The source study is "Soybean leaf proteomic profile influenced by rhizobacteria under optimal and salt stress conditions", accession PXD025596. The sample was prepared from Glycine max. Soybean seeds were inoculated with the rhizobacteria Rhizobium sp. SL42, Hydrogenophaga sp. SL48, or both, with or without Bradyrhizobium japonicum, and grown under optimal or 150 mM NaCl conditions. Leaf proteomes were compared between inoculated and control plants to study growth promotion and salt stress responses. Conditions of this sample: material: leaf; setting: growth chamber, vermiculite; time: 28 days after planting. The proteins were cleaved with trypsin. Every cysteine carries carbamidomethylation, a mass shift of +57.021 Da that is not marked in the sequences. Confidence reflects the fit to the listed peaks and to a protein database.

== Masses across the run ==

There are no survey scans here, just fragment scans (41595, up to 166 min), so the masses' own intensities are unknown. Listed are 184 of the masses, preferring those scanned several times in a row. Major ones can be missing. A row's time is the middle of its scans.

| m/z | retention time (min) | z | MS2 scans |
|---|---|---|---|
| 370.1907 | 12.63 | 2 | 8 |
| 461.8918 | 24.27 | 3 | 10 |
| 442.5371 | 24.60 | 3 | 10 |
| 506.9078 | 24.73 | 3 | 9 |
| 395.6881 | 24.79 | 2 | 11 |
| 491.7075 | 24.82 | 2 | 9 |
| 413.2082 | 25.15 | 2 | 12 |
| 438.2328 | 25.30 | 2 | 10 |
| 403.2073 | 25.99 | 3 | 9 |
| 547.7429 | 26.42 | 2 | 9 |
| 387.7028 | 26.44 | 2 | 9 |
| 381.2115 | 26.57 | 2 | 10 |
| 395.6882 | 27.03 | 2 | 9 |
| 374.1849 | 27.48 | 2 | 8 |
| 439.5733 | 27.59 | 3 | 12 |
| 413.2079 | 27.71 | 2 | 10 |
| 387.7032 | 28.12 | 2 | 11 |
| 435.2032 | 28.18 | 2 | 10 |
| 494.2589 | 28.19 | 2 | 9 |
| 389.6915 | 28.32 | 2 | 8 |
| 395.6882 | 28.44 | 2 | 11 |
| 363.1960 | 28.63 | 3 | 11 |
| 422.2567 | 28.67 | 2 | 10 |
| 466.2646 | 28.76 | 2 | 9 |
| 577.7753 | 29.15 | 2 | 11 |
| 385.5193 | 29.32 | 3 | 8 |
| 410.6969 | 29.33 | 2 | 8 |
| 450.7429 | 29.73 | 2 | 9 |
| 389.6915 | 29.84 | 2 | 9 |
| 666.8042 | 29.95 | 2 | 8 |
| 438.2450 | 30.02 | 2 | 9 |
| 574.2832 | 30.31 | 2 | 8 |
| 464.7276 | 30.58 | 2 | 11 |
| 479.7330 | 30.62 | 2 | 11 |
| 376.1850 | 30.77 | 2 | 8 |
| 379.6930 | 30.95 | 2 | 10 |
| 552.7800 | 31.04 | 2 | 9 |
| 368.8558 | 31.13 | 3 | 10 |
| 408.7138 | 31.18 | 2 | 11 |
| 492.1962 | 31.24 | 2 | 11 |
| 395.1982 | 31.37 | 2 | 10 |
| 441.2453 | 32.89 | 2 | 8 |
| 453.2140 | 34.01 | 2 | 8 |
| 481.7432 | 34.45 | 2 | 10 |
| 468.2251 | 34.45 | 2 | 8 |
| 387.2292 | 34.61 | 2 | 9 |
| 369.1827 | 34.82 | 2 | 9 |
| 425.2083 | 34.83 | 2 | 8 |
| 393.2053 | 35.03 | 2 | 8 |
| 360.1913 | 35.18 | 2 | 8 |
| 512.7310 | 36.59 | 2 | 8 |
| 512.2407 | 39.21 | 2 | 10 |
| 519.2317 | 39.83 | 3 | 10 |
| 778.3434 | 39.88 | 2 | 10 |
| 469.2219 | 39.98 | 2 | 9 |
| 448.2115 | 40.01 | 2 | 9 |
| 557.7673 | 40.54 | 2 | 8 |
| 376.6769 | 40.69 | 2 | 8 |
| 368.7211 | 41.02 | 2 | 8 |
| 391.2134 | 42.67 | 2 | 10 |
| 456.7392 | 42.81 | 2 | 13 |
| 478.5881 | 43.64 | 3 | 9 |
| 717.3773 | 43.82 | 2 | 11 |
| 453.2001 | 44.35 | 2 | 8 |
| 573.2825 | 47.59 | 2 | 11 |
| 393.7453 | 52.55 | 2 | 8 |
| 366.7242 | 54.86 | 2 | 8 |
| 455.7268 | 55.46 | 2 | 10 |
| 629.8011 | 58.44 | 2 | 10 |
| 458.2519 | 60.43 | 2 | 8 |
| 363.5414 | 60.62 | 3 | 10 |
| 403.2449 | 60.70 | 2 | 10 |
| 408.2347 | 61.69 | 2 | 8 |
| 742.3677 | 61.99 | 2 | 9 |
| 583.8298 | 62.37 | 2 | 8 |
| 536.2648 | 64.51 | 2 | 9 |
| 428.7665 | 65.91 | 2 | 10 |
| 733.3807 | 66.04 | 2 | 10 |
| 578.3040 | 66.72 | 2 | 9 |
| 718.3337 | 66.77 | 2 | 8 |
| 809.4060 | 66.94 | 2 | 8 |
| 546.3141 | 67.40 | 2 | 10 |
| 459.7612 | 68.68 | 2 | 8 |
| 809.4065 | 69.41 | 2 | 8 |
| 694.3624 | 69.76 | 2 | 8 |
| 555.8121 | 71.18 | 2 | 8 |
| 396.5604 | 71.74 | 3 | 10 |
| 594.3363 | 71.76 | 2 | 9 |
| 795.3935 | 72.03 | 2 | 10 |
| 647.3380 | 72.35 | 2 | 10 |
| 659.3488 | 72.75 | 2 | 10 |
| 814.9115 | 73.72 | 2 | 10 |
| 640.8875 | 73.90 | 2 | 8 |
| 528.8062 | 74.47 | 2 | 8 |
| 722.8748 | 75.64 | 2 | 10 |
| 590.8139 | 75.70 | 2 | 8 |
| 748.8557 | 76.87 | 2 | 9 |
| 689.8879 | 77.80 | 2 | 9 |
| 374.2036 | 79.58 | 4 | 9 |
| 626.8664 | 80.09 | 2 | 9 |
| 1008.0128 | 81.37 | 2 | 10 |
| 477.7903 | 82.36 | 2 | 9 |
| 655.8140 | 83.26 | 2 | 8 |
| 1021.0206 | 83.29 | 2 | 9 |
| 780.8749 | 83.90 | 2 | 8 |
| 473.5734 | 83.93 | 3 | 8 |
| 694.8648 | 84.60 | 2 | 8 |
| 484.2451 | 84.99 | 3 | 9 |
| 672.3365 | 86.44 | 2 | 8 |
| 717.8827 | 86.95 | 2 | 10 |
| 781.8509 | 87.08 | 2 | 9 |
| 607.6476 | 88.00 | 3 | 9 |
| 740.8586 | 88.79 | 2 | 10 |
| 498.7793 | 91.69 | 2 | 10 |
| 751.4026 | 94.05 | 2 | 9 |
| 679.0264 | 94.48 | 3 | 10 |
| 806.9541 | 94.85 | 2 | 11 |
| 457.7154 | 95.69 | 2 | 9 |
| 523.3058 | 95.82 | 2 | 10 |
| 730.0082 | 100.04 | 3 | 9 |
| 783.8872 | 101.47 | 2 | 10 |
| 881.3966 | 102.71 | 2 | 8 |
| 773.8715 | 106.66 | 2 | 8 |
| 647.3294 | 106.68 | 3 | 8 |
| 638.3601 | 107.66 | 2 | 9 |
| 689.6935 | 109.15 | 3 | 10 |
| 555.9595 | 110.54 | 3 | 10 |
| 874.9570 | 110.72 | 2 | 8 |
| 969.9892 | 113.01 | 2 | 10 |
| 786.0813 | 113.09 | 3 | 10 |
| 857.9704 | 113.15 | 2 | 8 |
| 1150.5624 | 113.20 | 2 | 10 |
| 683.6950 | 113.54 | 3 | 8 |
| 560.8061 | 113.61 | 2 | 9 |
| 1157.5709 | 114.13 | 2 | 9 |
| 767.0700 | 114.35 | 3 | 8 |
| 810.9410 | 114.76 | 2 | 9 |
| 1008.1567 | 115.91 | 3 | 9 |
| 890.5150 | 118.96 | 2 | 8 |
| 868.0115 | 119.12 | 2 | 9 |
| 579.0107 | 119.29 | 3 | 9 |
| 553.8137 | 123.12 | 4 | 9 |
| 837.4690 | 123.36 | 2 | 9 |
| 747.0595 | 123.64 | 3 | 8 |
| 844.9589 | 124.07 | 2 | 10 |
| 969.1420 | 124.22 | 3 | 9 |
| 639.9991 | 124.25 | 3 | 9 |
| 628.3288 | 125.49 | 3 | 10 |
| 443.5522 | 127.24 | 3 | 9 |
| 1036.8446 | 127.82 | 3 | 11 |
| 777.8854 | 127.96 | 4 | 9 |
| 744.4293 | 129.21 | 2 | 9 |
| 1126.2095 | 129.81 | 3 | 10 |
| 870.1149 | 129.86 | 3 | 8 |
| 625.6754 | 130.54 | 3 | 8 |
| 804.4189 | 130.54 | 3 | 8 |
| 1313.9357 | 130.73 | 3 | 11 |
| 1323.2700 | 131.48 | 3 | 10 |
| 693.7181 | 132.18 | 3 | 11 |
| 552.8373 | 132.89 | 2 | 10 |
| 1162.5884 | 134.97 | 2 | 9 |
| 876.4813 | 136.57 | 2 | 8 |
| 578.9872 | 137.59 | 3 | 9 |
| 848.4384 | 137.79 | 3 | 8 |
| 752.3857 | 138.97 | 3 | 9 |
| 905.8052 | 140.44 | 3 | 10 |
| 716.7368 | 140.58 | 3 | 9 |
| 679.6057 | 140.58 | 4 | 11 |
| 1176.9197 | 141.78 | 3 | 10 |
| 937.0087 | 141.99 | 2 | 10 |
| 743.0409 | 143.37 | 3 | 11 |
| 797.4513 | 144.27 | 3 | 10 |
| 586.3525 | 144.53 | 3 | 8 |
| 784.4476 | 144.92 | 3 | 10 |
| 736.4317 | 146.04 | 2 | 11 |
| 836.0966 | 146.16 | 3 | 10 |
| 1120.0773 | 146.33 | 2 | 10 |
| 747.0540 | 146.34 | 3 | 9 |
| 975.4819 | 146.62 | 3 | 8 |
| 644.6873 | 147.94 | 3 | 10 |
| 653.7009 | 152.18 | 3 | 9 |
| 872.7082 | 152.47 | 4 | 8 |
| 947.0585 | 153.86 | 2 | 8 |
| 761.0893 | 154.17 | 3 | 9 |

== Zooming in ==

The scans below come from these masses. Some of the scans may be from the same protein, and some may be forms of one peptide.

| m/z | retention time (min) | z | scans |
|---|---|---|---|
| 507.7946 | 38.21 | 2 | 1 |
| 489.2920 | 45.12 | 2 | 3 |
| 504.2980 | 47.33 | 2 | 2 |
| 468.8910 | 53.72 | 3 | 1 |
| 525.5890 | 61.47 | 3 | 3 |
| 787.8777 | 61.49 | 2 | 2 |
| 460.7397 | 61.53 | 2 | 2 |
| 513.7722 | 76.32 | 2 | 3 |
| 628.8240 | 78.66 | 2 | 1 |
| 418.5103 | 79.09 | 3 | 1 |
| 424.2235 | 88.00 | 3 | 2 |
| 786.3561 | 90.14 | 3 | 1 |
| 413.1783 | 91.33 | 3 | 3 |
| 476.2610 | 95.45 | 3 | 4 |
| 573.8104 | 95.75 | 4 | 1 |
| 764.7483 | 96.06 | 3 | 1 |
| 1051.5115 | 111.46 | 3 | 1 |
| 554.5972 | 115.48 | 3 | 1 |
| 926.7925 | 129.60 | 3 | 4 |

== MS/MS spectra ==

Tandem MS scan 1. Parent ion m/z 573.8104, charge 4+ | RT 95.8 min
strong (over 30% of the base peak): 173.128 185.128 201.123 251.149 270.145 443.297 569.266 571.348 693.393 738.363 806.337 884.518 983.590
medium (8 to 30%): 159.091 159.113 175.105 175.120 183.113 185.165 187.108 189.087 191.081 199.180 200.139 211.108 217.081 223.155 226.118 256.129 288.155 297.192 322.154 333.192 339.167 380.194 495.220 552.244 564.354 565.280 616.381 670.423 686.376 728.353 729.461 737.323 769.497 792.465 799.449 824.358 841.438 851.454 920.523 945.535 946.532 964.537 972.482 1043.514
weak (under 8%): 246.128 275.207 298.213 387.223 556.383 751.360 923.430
Peak annotations:
- 275.207: y2 +KK
- 443.297: y4 +PA
- 556.383: y5 +I
- 670.423: y6 +N
- 769.497: y7 +V
- 884.518: y8 +D
- 983.590: y9 +V
- 251.149: b2 +HI
- 380.194: b3 +E
- 495.220: b4 +D
- 552.244: b5 +G
- 737.323: b7 +QG
- 824.358: b8 +S
- 923.430: b9 +V
- 806.337: b8-H2O
- 223.155: a2
- 270.145: int(SSL-H2O)
- 288.155: int(SSL)
- 297.192: int(PAK)
- 387.223: int(VSSL)
Match: HIEDGQGSVVSSLVDVNIPAKK
Conf.: 99%

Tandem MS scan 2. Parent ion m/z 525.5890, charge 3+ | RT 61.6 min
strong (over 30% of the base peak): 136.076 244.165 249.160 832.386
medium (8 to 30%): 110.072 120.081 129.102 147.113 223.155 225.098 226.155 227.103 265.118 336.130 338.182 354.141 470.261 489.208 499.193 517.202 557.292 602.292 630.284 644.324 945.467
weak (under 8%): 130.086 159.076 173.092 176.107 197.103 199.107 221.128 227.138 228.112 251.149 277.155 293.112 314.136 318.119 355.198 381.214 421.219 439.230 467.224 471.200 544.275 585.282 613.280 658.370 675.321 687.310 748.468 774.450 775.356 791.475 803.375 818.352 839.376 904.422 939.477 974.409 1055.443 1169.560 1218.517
Peak annotations:
- 147.113: y1 +K
- 244.165: y2 +P
- 470.261: y4 +PE
- 557.292: y5 +S
- 644.324: y6 +S
- 832.386: y8 +GM
- 945.467: y9 +I
- 1169.560: y11 +SH
- 585.282: y11++
- 277.155: b2 +IY
- 630.284: b5 +ESH
- 129.102: y1-H2O
- 130.086: y1-NH3
- 226.155: y2-H2O
- 227.138: y2-NH3
- 355.198: y3-H2O
- 249.160: a2
- 602.292: a5
- 197.103: int(SH-CO)
- 199.107: int(PE-CO)
- 223.155: int(HI-CO)
- 225.098: int(SH)
- 227.103: int(PE)
- 251.149: int(HI)
- 265.118: int(YE-CO)
- 293.112: int(YE)
- 314.136: int(SPE)
- 336.130: int(ESH-H2O)
- 338.182: int(SHI)
- 354.141: int(ESH)
- 467.224: int(ESHI)
- 517.202: int(YESH)
- 110.072: immonium H
- 136.076: immonium Y
Match: IYESHIGMSSPEPK
Conf.: 99%

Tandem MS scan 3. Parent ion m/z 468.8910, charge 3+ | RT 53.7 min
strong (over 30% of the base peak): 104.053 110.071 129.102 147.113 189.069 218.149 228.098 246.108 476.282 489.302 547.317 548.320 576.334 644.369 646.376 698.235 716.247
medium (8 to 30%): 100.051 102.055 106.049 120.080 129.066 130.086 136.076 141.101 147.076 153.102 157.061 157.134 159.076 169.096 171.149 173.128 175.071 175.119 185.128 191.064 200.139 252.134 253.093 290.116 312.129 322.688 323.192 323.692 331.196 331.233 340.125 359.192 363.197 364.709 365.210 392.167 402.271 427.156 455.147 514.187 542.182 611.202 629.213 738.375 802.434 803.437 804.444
Peak annotations:
- 147.113: y1 +K
- 218.149: y2 +A
- 331.233: y3 +I
- 402.271: y4 +A
- 489.302: y5 +S
- 576.334: y6 +S
- 175.071: b2 +SS
- 312.129: b3 +H
- 427.156: b4 +D
- 514.187: b5 +S
- 629.213: b6 +D
- 716.247: b7 +S
- 129.102: y1-H2O
- 130.086: y1-NH3
- 200.139: y2-H2O
- 157.061: b2-H2O
- 611.202: b6-H2O
- 698.235: b7-H2O
- 147.076: a2
- 228.098: int(SSA-H2O)
- 246.108: int(SSA)
- 340.125: int(SHD)
- 359.192: int(LSSA)
- 455.147: int(HDSD)
- 110.071: immonium H
Match: SSHDSDSLSSAIAK
Conf.: 99%

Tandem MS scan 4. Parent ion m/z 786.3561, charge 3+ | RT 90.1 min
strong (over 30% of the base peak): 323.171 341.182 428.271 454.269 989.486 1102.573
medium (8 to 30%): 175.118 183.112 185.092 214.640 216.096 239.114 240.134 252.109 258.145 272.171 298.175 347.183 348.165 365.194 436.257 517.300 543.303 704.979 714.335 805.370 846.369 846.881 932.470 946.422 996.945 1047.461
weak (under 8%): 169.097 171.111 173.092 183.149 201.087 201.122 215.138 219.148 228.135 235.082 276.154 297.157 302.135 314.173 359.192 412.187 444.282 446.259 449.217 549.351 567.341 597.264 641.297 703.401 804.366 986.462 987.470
Peak annotations:
- 175.118: y1 +R
- 272.171: y2 +P
- 428.271: y3 +R
- 214.640: y3++
- 543.303: y4 +D
- 597.264: y9++
- 846.369: y13++
- 946.422: y15++ +AE
- 996.945: y16++ +T
- 228.135: b2 +LN
- 365.194: b3 +H
- 641.297: y5-NH3
- 804.366: y6-NH3
- 1047.461: y8-NH3
- 347.183: b3-H2O
- 348.165: b3-NH3
- 449.217: b4-NH3
- 302.135: int(TAE)
- 412.187: int(YFT)
Match: LNHTAEYFTSEGWYDDRPR
Conf.: 99%

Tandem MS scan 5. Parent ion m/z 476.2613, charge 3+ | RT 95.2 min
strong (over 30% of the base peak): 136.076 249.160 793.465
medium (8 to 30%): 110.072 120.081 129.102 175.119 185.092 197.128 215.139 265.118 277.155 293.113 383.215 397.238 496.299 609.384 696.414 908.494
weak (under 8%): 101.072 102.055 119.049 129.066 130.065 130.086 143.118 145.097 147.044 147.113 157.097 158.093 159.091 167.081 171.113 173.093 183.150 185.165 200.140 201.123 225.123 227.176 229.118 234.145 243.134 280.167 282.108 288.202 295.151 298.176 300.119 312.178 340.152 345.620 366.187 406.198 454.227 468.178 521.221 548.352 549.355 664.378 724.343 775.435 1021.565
Peak annotations:
- 175.119: y1 +R
- 312.178: y2 +H
- 383.215: y3 +A
- 496.299: y4 +L
- 609.384: y5 +L
- 696.414: y6 +S
- 793.465: y7 +P
- 397.238: y7++
- 908.494: y8 +D
- 277.155: b2 +IY
- 406.198: b3 +E
- 158.093: y1-NH3
- 295.151: y2-NH3
- 366.187: y3-NH3
- 249.160: a2
- 157.097: int(PS-CO)
- 167.081: int(PS-H2O)
- 185.092: int(PS)
- 201.123: int(SL)
- 215.139: int(EI-CO)
- 225.123: int(EI-H2O)
- 227.176: int(LL)
- 229.118: int(ID)
- 243.134: int(EI)
- 265.118: int(YE-CO)
- 280.167: int(PSL-H2O)
- 282.108: int(DPS-H2O)
- 293.113: int(YE)
- 298.176: int(PSL)
- 300.119: int(DPS)
- 521.221: int(YEID)
- 102.055: immonium E
- 110.072: immonium H
- 136.076: immonium Y
Match: IYEIDPSLLAHR
Conf.: 99%

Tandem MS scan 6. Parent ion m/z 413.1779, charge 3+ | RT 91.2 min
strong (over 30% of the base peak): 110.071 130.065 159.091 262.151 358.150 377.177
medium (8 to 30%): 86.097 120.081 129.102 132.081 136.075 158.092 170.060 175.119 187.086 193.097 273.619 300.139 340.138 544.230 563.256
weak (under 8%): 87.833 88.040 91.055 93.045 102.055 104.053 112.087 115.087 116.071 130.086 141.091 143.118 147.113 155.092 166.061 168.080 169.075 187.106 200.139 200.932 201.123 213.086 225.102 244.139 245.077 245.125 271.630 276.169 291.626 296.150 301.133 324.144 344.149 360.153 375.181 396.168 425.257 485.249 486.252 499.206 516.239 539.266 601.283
Peak annotations:
- 175.119: y1 +R
- 262.151: y2 +S
- 377.177: y3 +D
- 563.256: y4 +W
- 358.150: b3 +GYH
- 544.230: b4 +W
- 158.092: y1-NH3
- 244.139: y2-H2O
- 245.125: y2-NH3
- 360.153: y3-NH3
- 273.619: y4-NH3++
- 340.138: b3-H2O
- 193.097: a2
- 296.150: int(HW-CO)
- 324.144: int(HW)
- 88.040: immonium D
- 104.053: immonium M
- 110.071: immonium H
- 112.087: immonium R-NH3
- 136.075: immonium Y
- 159.091: immonium W
Match: GYHWMWDSR
Conf.: 99%

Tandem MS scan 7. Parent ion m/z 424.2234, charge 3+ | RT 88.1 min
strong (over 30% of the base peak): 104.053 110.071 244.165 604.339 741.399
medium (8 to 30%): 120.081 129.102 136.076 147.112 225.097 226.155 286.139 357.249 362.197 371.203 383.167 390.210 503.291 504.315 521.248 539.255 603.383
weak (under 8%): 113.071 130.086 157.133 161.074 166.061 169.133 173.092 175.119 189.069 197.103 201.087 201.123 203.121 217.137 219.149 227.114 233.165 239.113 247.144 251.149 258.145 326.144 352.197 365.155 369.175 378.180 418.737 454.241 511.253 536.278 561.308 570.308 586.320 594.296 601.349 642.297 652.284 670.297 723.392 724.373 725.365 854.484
Peak annotations:
- 175.119: y1 +R
- 390.210: y3 +TN
- 503.291: y4 +L
- 604.339: y5 +T
- 741.399: y6 +H
- 371.203: y6++
- 854.484: y7 +I
- 570.308: y10++ +GDI
- 189.069: b2 +MG
- 723.392: y6-H2O
- 724.373: y6-NH3
- 362.197: y6-H2O++
- 418.737: y7-H2O++
- 561.308: y10-H2O++
- 161.074: a2
- 239.113: int(HT)
- 251.149: int(IH)
- 286.139: int(GDI)
- 352.197: int(IHT)
- 104.053: immonium M
- 110.071: immonium H
Match: MGDIIHTLTNR
Conf.: 99%

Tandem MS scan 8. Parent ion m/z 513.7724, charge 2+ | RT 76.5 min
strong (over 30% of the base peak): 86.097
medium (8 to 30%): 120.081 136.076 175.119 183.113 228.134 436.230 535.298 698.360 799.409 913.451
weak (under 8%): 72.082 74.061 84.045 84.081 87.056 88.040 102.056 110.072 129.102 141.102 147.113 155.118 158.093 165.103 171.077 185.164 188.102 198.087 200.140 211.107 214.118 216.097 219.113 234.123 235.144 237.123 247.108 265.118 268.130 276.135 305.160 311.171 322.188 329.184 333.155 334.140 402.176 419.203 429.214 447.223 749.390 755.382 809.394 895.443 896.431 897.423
Peak annotations:
- 175.119: y1 +R
- 322.188: y2 +F
- 436.230: y3 +N
- 535.298: y4 +V
- 698.360: y5 +Y
- 799.409: y6 +T
- 913.451: y7 +N
- 228.134: b2 +IN
- 329.184: b3 +T
- 158.093: y1-NH3
- 305.160: y2-NH3
- 419.203: y3-NH3
- 895.443: y7-H2O
- 896.431: y7-NH3
- 211.107: b2-NH3
- 311.171: b3-H2O
- 200.140: a2
- 188.102: int(NT-CO)
- 198.087: int(NT-H2O)
- 214.118: int(VN)
- 216.097: int(NT)
- 237.123: int(TY-CO)
- 247.108: int(TY-H2O)
- 265.118: int(TY)
- 72.082: immonium V
- 74.061: immonium T
- 86.097: immonium L/I
- 87.056: immonium N
- 120.081: immonium F
- 136.076: immonium Y
Match: INTYVNFR
Conf.: 99%

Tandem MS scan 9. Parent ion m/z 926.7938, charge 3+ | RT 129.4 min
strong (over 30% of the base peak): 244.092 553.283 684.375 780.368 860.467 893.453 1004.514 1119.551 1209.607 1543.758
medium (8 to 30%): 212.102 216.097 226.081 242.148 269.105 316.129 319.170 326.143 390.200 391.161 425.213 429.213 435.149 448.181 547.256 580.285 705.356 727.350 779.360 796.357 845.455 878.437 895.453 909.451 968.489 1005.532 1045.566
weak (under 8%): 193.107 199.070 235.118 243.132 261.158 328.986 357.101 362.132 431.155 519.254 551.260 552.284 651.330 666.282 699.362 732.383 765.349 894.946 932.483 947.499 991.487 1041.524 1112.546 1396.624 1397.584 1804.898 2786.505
Peak annotations:
- 319.170: y3 +GSR
- 553.283: y5 +PH
- 860.467: y8 +PPI
- 947.499: y9 +S
- 1004.514: y10 +G
- 1119.551: y11 +D
- 1543.758: y15
- 244.092: b2 +NE
- 391.161: b3 +F
- 448.181: b4 +G
- 547.256: b5 +V
- 893.453: y17-H2O++
- 226.081: b2-H2O
- 431.155: b4-NH3
- 216.097: a2
- 519.254: a5
- 212.102: int(PN)
- 235.118: int(PH)
- 243.132: int(EI)
- 261.158: int(IF)
- 316.129: int(WE)
- 326.143: int(PNN)
- 390.200: int(EIF)
- 425.213: int(PNNV)
- 429.213: int(WEI)
Match: NEFGVWEIFLPNNVDGSPPIPHGSR
Conf.: 90%

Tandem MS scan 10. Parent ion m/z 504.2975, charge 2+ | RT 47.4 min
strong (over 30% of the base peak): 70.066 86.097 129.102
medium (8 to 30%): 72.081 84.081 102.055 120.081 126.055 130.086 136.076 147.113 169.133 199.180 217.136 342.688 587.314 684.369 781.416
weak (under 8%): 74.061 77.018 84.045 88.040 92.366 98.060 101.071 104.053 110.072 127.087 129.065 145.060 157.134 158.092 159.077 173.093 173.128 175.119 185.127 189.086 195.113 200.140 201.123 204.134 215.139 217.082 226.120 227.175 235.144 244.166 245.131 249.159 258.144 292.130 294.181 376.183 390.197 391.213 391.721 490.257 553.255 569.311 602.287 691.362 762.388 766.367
Peak annotations:
- 147.113: y1 +K
- 490.257: y5
- 587.314: y6 +P
- 684.369: y7 +P
- 342.688: y7++
- 781.416: y8 +P
- 391.213: y8++
- 227.175: b2 +II
- 129.102: y1-H2O
- 130.086: y1-NH3
- 258.144: y2-NH3
- 569.311: y6-H2O
- 199.180: a2
- 159.077: int(GT)
- 195.113: int(PP)
- 70.066: immonium P
- 74.061: immonium T
- 84.045: immonium Q-NH3
- 84.081: immonium K-NH3
- 86.097: immonium L/I
- 101.071: immonium Q
Match: IIPPPGTGQK
Conf.: 99%

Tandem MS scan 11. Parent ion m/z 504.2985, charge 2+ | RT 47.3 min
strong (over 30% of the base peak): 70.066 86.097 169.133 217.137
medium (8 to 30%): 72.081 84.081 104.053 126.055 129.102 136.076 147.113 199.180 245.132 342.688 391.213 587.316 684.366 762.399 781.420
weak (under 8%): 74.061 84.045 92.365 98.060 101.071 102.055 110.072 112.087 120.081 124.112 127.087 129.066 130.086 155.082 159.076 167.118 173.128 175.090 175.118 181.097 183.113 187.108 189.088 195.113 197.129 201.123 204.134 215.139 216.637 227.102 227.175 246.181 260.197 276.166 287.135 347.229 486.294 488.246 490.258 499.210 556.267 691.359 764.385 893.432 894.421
Same precursor as scan 10 and at about the same time. The peaks in common include that scan's b2, y1, y5, y6, y7, y7++, y8 and y8++.
Peak annotations:
- 147.113: y1 +K
- 490.258: y5
- 587.316: y6 +P
- 684.366: y7 +P
- 342.688: y7++
- 781.420: y8 +P
- 391.213: y8++
- 227.175: b2 +II
- 129.102: y1-H2O
- 130.086: y1-NH3
- 764.385: y8-NH3
- 199.180: a2
- 127.087: int(PG-CO)
- 155.082: int(PG)
- 159.076: int(GT)
- 167.118: int(PP-CO)
- 195.113: int(PP)
- 287.135: int(TGQ)
- 70.066: immonium P
- 74.061: immonium T
- 84.045: immonium Q-NH3
- 84.081: immonium K-NH3
- 86.097: immonium L/I
- 101.071: immonium Q
Match: IIPPPGTGQK
Conf.: 98%

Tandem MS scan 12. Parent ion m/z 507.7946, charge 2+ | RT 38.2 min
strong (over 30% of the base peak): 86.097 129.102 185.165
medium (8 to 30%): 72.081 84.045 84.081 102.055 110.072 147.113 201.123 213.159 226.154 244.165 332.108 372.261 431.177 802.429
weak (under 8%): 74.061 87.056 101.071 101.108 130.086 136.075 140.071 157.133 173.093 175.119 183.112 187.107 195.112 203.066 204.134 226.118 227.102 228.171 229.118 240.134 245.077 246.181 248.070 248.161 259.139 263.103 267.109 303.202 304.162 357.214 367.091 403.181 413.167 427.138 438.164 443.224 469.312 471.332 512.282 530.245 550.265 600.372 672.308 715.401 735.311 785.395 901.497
Peak annotations:
- 147.113: y1 +K
- 244.165: y2 +P
- 372.261: y3 +K
- 471.332: y4 +V
- 600.372: y5 +E
- 715.401: y6 +D
- 802.429: y7 +S
- 901.497: y8 +V
- 213.159: b2 +IV
- 129.102: y1-H2O
- 130.086: y1-NH3
- 226.154: y2-H2O
- 185.165: a2
- 187.107: int(VS)
- 201.123: int(EV-CO)
- 203.066: int(SD)
- 228.171: int(VK)
- 229.118: int(EV)
- 245.077: int(DE)
- 332.108: int(SDE)
- 357.214: int(EVK)
- 431.177: int(VSDE)
- 72.081: immonium V
- 84.045: immonium E-H2O
- 84.081: immonium K-NH3
- 86.097: immonium L/I
- 101.108: immonium K
- 102.055: immonium E
Match: IVSDEVKPK
Conf.: 99%

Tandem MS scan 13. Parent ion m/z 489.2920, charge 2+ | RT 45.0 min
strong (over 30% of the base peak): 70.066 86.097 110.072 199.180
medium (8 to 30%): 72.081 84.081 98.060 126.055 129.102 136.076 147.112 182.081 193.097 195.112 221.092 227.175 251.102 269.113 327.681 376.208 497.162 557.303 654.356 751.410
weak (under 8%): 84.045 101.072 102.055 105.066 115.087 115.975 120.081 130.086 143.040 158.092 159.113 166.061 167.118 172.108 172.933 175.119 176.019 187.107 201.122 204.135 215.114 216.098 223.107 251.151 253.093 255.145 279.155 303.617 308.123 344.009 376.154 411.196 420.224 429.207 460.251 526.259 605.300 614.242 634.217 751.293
Peak annotations:
- 147.112: y1 +K
- 460.251: y5
- 557.303: y6 +P
- 279.155: y6++
- 654.356: y7 +P
- 327.681: y7++
- 751.410: y8 +P
- 376.208: y8++
- 227.175: b2 +II
- 129.102: y1-H2O
- 130.086: y1-NH3
- 199.180: a2
- 167.118: int(PP-CO)
- 195.112: int(PP)
- 411.196: int(PGAGQ)
- 420.224: int(PPPGA)
- 70.066: immonium P
- 84.045: immonium Q-NH3
- 84.081: immonium K-NH3
- 86.097: immonium L/I
- 101.072: immonium Q
Match: IIPPPGAGQK
Conf.: 99%

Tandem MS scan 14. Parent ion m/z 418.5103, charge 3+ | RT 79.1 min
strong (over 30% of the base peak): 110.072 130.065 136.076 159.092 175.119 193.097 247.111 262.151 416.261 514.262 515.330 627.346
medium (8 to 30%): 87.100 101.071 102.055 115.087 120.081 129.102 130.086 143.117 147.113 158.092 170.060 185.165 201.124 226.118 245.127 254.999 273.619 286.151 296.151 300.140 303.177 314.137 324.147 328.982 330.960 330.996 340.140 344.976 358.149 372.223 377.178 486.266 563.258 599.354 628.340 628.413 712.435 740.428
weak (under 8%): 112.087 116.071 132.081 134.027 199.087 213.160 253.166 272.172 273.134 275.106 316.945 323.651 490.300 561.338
Relative to scan 6, this peptide measures about 16.00 Da heavier. Shared peaks include that scan's b3, y1, y2, y3 and y4.
Peak annotations:
- 175.119: y1 +R
- 262.151: y2 +S
- 377.178: y3 +D
- 563.258: y4 +W
- 358.149: b3 +GYH
- 158.092: y1-NH3
- 245.127: y2-NH3
- 273.619: y4-NH3++
- 340.140: b3-H2O
- 193.097: a2
- 110.072: immonium H
- 112.087: immonium R-NH3
- 136.076: immonium Y
- 159.092: immonium W
Match: GYHWM[Oxidation]WDSR
Conf.: 99%
Another precursor seems to contribute: IRDEILVIQR [z=3] - y2 303.177, y3 416.261, b4 514.262, y4 515.330, b5 627.346, y5 628.413, b6 740.428

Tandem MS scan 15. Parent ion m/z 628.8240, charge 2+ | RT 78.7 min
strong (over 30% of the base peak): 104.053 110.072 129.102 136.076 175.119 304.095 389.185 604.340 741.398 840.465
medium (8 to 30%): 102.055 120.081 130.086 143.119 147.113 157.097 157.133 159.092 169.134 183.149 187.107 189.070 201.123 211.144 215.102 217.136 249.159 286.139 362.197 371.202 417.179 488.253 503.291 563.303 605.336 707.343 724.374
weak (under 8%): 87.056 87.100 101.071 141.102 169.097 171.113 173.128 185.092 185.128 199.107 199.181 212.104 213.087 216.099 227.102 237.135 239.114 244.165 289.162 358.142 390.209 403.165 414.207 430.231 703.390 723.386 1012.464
Peak annotations:
- 175.119: y1 +R
- 289.162: y2 +N
- 390.209: y3 +T
- 503.291: y4 +L
- 604.340: y5 +T
- 741.398: y6 +H
- 371.202: y6++
- 840.465: y7 +V
- 563.303: y10++ +GDI
- 189.070: b2 +MG
- 304.095: b3 +D
- 417.179: b4 +I
- 723.386: y6-H2O
- 724.374: y6-NH3
- 362.197: y6-H2O++
- 389.185: a4
- 216.099: int(TN)
- 237.135: int(VH)
- 239.114: int(HT)
- 286.139: int(GDI)
- 430.231: int(TLTN)
- 87.056: immonium N
- 104.053: immonium M
- 110.072: immonium H
Match: MGDIVHTLTNR
Conf.: 99%

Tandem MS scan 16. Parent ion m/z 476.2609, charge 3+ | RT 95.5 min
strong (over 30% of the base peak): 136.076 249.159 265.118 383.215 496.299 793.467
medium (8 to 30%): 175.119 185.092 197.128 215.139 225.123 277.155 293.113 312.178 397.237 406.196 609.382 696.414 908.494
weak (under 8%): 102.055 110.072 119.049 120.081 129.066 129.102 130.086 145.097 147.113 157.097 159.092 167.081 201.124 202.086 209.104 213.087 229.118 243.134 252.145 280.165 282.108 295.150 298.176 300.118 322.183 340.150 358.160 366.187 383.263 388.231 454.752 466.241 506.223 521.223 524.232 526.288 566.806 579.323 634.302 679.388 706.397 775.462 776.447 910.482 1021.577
The same precursor as scan 5 and at about the same time. Shared peaks include scan 5's y2, y3, y4, y5, y6, y7, y7++ and y8.
Peak annotations:
- 175.119: y1 +R
- 312.178: y2 +H
- 383.215: y3 +A
- 496.299: y4 +L
- 609.382: y5 +L
- 696.414: y6 +S
- 793.467: y7 +P
- 397.237: y7++
- 908.494: y8 +D
- 454.752: y8++
- 1021.577: y9 +I
- 277.155: b2 +IY
- 406.196: b3 +E
- 634.302: b5 +ID
- 295.150: y2-NH3
- 366.187: y3-NH3
- 679.388: y6-NH3
- 775.462: y7-H2O
- 776.447: y7-NH3
- 388.231: y7-H2O++
- 566.806: y10-H2O++
- 249.159: a2
- 157.097: int(PS-CO)
- 167.081: int(PS-H2O)
- 185.092: int(PS)
- 201.124: int(SL)
- 209.104: int(AH)
- 213.087: int(DP)
- 215.139: int(EI-CO)
- 225.123: int(EI-H2O)
- 229.118: int(ID)
- 243.134: int(EI)
- 265.118: int(YE-CO)
- 280.165: int(PSL-H2O)
- 282.108: int(DPS-H2O)
- 293.113: int(YE)
- 298.176: int(PSL)
- 300.118: int(DPS)
- 340.150: int(EID-H2O)
- 358.160: int(EID)
- 521.223: int(YEID)
- 102.055: immonium E
- 110.072: immonium H
- 136.076: immonium Y
Match: IYEIDPSLLAHR
Conf.: 99%

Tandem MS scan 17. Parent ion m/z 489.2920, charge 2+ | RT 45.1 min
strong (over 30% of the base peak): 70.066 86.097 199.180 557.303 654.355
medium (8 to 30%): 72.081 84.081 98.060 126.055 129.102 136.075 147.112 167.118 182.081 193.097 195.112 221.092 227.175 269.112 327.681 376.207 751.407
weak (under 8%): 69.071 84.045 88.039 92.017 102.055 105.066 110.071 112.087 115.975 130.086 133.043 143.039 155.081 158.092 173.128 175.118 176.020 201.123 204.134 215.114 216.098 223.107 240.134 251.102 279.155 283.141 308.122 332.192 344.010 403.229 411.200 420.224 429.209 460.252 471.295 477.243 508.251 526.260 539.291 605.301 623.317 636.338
The same precursor as scan 13 and at about the same time. The peaks in common include that scan's y1, y5, y6, y6++, y7, y7++, y8 and y8++.
Peak annotations:
- 147.112: y1 +K
- 332.192: y3 +GQ
- 403.229: y4 +A
- 460.252: y5 +G
- 557.303: y6 +P
- 279.155: y6++
- 654.355: y7 +P
- 327.681: y7++
- 751.407: y8 +P
- 376.207: y8++
- 227.175: b2 +II
- 129.102: y1-H2O
- 130.086: y1-NH3
- 199.180: a2
- 155.081: int(PG)
- 167.118: int(PP-CO)
- 195.112: int(PP)
- 283.141: int(PGAG)
- 411.200: int(PGAGQ)
- 420.224: int(PPPGA)
- 477.243: int(PPPGAG)
- 508.251: int(PPGAGQ)
- 70.066: immonium P
- 84.045: immonium Q-NH3
- 84.081: immonium K-NH3
- 86.097: immonium L/I
Match: IIPPPGAGQK
Conf.: 99%

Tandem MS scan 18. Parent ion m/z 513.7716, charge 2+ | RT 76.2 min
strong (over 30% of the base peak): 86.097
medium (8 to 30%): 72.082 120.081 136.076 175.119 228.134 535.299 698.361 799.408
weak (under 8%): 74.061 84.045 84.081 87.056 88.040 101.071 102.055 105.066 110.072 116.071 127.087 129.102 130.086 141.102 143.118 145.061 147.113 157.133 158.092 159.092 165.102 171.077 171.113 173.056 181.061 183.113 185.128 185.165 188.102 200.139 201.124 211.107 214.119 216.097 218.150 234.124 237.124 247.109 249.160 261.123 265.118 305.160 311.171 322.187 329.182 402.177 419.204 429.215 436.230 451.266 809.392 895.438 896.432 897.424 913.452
The same precursor as scan 8 and at about the same time. Shared peaks include scan 8's b3, y1, y2, y3, y4, y5, y6 and y7.
Peak annotations:
- 175.119: y1 +R
- 322.187: y2 +F
- 436.230: y3 +N
- 535.299: y4 +V
- 698.361: y5 +Y
- 799.408: y6 +T
- 913.452: y7 +N
- 228.134: b2 +IN
- 329.182: b3 +T
- 158.092: y1-NH3
- 305.160: y2-NH3
- 419.204: y3-NH3
- 895.438: y7-H2O
- 896.432: y7-NH3
- 211.107: b2-NH3
- 311.171: b3-H2O
- 200.139: a2
- 188.102: int(NT-CO)
- 214.119: int(VN)
- 216.097: int(NT)
- 237.124: int(TY-CO)
- 247.109: int(TY-H2O)
- 265.118: int(TY)
- 72.082: immonium V
- 74.061: immonium T
- 86.097: immonium L/I
- 87.056: immonium N
- 120.081: immonium F
- 136.076: immonium Y
Match: INTYVNFR
Conf.: 99%

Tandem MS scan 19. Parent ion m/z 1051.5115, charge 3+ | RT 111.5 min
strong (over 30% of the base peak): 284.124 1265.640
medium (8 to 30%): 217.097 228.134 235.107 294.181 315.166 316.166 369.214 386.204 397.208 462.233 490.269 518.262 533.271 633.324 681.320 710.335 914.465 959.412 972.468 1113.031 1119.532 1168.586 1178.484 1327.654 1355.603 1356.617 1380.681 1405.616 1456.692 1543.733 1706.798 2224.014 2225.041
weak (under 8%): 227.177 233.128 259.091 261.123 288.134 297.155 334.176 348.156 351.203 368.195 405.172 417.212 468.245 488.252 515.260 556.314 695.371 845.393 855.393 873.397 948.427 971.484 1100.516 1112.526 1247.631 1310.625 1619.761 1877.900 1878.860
Peak annotations:
- 294.181: y2 +FK
- 556.314: y4 +YV
- 1168.586: y9
- 1265.640: y10 +P
- 633.324: y10++
- 1543.733: y12 +YD
- 1706.798: y13 +Y
- 1112.526: y18++
- 1310.625: y22++
- 235.107: b2 +FS
- 334.176: b3 +V
- 462.233: b4 +Q
- 533.271: b5 +A
- 1247.631: y10-H2O
- 845.393: y13-NH3++
- 217.097: b2-H2O
- 316.166: b3-H2O
- 515.260: b5-H2O
- 284.124: int(PGE)
- 297.155: int(QAP)
- 315.166: int(SVQ)
- 348.156: int(PYS)
- 386.204: int(SVQA)
- 397.208: int(PGEI)
- 518.262: int(PYSGI)
- 681.320: int(PYSGIY)
- 710.335: int(PPEEEK)
- 1113.031: y18++ isotope
Match: FSVQAPGEIPYSGIYYDPPEEEKYVFK
Conf.: 90%

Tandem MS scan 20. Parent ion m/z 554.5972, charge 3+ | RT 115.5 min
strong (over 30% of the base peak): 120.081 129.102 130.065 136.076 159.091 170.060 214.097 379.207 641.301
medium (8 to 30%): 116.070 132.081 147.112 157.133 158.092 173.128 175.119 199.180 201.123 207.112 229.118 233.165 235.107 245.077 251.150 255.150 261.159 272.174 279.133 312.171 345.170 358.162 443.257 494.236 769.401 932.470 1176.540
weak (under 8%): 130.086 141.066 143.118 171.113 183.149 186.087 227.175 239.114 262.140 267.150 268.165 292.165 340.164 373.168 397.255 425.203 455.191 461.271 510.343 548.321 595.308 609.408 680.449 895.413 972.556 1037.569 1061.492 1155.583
Peak annotations:
- 175.119: y1 +R
- 379.207: y3 +GF
- 494.236: y4 +D
- 641.301: y5 +F
- 769.401: y6 +K
- 932.470: y7 +Y
- 1061.492: y8 +E
- 1176.540: y9 +D
- 373.168: b2 +WW
- 158.092: y1-NH3
- 345.170: a2
- 201.123: int(LD-CO)
- 229.118: int(LD)
- 245.077: int(DE)
- 292.165: int(YK)
- 358.162: int(LDE)
- 120.081: immonium F
- 136.076: immonium Y
- 159.091: immonium W
Match: WWLDEYKFDGFR
Conf.: 99%
Another precursor seems to contribute: YSGAGAAIEYAVLHLK [z=3] - y1 147.112, y3 397.255, y4 510.343, y5 609.408, y6 680.449, y8 972.556

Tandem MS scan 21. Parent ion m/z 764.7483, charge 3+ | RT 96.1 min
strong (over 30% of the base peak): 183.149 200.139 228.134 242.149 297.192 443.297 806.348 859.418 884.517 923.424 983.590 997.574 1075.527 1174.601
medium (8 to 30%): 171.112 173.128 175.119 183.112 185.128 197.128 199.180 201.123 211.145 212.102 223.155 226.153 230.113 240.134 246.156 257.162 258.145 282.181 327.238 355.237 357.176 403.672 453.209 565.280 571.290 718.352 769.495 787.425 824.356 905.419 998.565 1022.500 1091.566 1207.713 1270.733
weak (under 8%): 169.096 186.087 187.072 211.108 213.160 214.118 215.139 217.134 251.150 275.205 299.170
The same neutral mass as scan 1, in a different charge state and at about the same time. Recurring here: that scan's b2, b8, b9, y2, y4, y7, y8 and y9.
Peak annotations:
- 275.205: y2 +KK
- 443.297: y4 +PA
- 769.495: y7 +VNI
- 884.517: y8 +D
- 983.590: y9 +V
- 1270.733: y12 +SSL
- 251.150: b2 +HI
- 824.356: b8
- 923.424: b9 +V
- 1022.500: b10 +V
- 806.348: b8-H2O
- 403.672: b8-H2O++
- 905.419: b9-H2O
- 453.209: b9-H2O++
- 223.155: a2
- 282.181: int(IPA)
- 297.192: int(PAK)
Match: HIEDGQGSVVSSLVDVNIPAKK
Conf.: 90%

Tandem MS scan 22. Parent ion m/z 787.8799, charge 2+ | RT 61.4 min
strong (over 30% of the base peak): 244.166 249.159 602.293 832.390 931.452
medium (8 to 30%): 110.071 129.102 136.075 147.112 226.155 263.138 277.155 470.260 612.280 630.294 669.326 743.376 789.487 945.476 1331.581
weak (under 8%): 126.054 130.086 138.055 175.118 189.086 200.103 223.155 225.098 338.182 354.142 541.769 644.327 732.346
The same neutral mass as scan 2, in a different charge state and at about the same time. Shared peaks include scan 2's b2, b5, y1, y2, y4, y6, y8 and y9.
Peak annotations:
- 147.112: y1 +K
- 244.166: y2 +P
- 470.260: y4 +PE
- 644.327: y6 +SS
- 832.390: y8 +GM
- 945.476: y9 +I
- 541.769: y10++ +H
- 277.155: b2 +IY
- 630.294: b5 +ESH
- 743.376: b6 +I
- 931.452: b8 +GM
- 1331.581: b12
- 129.102: y1-H2O
- 130.086: y1-NH3
- 226.155: y2-H2O
- 612.280: b5-H2O
- 249.159: a2
- 602.293: a5
- 225.098: int(SH)
- 338.182: int(SHI)
- 354.142: int(ESH)
- 110.071: immonium H
- 136.075: immonium Y
Match: IYESHIGMSSPEPK
Conf.: 99%

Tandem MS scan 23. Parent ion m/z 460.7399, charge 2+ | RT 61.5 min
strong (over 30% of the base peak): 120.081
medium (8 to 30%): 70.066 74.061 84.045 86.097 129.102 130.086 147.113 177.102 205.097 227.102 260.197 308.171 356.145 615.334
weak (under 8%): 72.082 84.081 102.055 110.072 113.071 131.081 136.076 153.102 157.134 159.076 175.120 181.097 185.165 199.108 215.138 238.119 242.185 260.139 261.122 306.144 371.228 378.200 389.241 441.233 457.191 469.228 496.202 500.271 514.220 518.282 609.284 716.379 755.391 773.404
Peak annotations:
- 147.113: y1 +K
- 260.197: y2 +L
- 389.241: y3 +E
- 518.282: y4 +E
- 615.334: y5 +P
- 308.171: y5++
- 716.379: y6 +T
- 773.404: y7 +G
- 205.097: b2 +FG
- 306.144: b3 +T
- 129.102: y1-H2O
- 130.086: y1-NH3
- 242.185: y2-H2O
- 371.228: y3-H2O
- 500.271: y4-H2O
- 755.391: y7-H2O
- 378.200: y7-H2O++
- 177.102: a2
- 131.081: int(GT-CO)
- 159.076: int(GT)
- 181.097: int(TP-H2O)
- 199.108: int(TP)
- 227.102: int(PE)
- 356.145: int(PEE)
- 457.191: int(TPEE)
- 469.228: int(PEEL)
- 70.066: immonium P
- 74.061: immonium T
- 84.045: immonium E-H2O
- 84.081: immonium K-NH3
- 86.097: immonium L/I
- 102.055: immonium E
- 120.081: immonium F
Match: FGTPEELK
Conf.: 99%

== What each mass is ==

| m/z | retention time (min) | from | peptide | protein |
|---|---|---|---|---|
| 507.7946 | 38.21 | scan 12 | IVSDEVKPK | 1,4-alpha-glucan-branching enzyme 1, chloroplastic/amyloplastic (I1NAK9) |
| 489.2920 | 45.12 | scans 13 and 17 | IIPPPGAGQK | a variant or close relative of 1,4-alpha-glucan-branching enzyme 1, chloroplastic/amyloplastic (I1NAK9) |
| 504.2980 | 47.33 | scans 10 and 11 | IIPPPGTGQK | 1,4-alpha-glucan-branching enzyme 1, chloroplastic/amyloplastic (I1NAK9) |
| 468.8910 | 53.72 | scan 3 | SSHDSDSLSSAIAK | 1,4-alpha-glucan-branching enzyme 1, chloroplastic/amyloplastic (I1NAK9) |
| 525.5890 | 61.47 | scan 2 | IYESHIGMSSPEPK | 1,4-alpha-glucan-branching enzyme 1, chloroplastic/amyloplastic (I1NAK9) |
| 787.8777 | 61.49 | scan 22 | IYESHIGMSSPEPK | 1,4-alpha-glucan-branching enzyme 1, chloroplastic/amyloplastic (I1NAK9) |
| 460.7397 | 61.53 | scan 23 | FGTPEELK | 1,4-alpha-glucan-branching enzyme 1, chloroplastic/amyloplastic (I1NAK9) |
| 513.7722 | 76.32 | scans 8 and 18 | INTYVNFR | 1,4-alpha-glucan-branching enzyme 1, chloroplastic/amyloplastic (I1NAK9) |
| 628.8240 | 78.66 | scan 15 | MGDIVHTLTNR | a variant or close relative of 1,4-alpha-glucan-branching enzyme 1, chloroplastic/amyloplastic (I1NAK9) |
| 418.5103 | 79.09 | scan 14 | GYHWM[Oxidation]WDSR | 1,4-alpha-glucan-branching enzyme 1, chloroplastic/amyloplastic (I1NAK9) |
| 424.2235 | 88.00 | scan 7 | MGDIIHTLTNR | 1,4-alpha-glucan-branching enzyme 1, chloroplastic/amyloplastic (I1NAK9) |
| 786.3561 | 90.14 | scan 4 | LNHTAEYFTSEGWYDDRPR | a variant or close relative of 1,4-alpha-glucan-branching enzyme 1, chloroplastic/amyloplastic (I1NAK9) |
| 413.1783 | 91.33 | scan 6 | GYHWMWDSR | 1,4-alpha-glucan-branching enzyme 1, chloroplastic/amyloplastic (I1NAK9) |
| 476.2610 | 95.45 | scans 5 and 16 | IYEIDPSLLAHR | 1,4-alpha-glucan-branching enzyme 1, chloroplastic/amyloplastic (I1NAK9) |
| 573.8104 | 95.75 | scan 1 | HIEDGQGSVVSSLVDVNIPAKK | 1,4-alpha-glucan-branching enzyme 1, chloroplastic/amyloplastic (I1NAK9) |
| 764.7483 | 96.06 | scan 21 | HIEDGQGSVVSSLVDVNIPAKK | 1,4-alpha-glucan-branching enzyme 1, chloroplastic/amyloplastic (I1NAK9) |
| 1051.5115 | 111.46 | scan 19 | FSVQAPGEIPYSGIYYDPPEEEKYVFK | 1,4-alpha-glucan-branching enzyme 1, chloroplastic/amyloplastic (I1NAK9) |
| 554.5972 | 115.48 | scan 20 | WWLDEYKFDGFR | 1,4-alpha-glucan-branching enzyme 1, chloroplastic/amyloplastic (I1NAK9) |
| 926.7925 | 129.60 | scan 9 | NEFGVWEIFLPNNVDGSPPIPHGSR | 1,4-alpha-glucan-branching enzyme 1, chloroplastic/amyloplastic (I1NAK9) |

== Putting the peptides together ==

- Scans 1, 2, 3, 4, 5, 6, 7, 8, 9, 10, 11, 12, 13, 14, 15, 16, 17, 18, 19, 20, 21, 22 and 23: 16 peptides of 1,4-alpha-glucan-branching enzyme 1, chloroplastic/amyloplastic (LOC100785968, I1NAK9) or of its close relatives.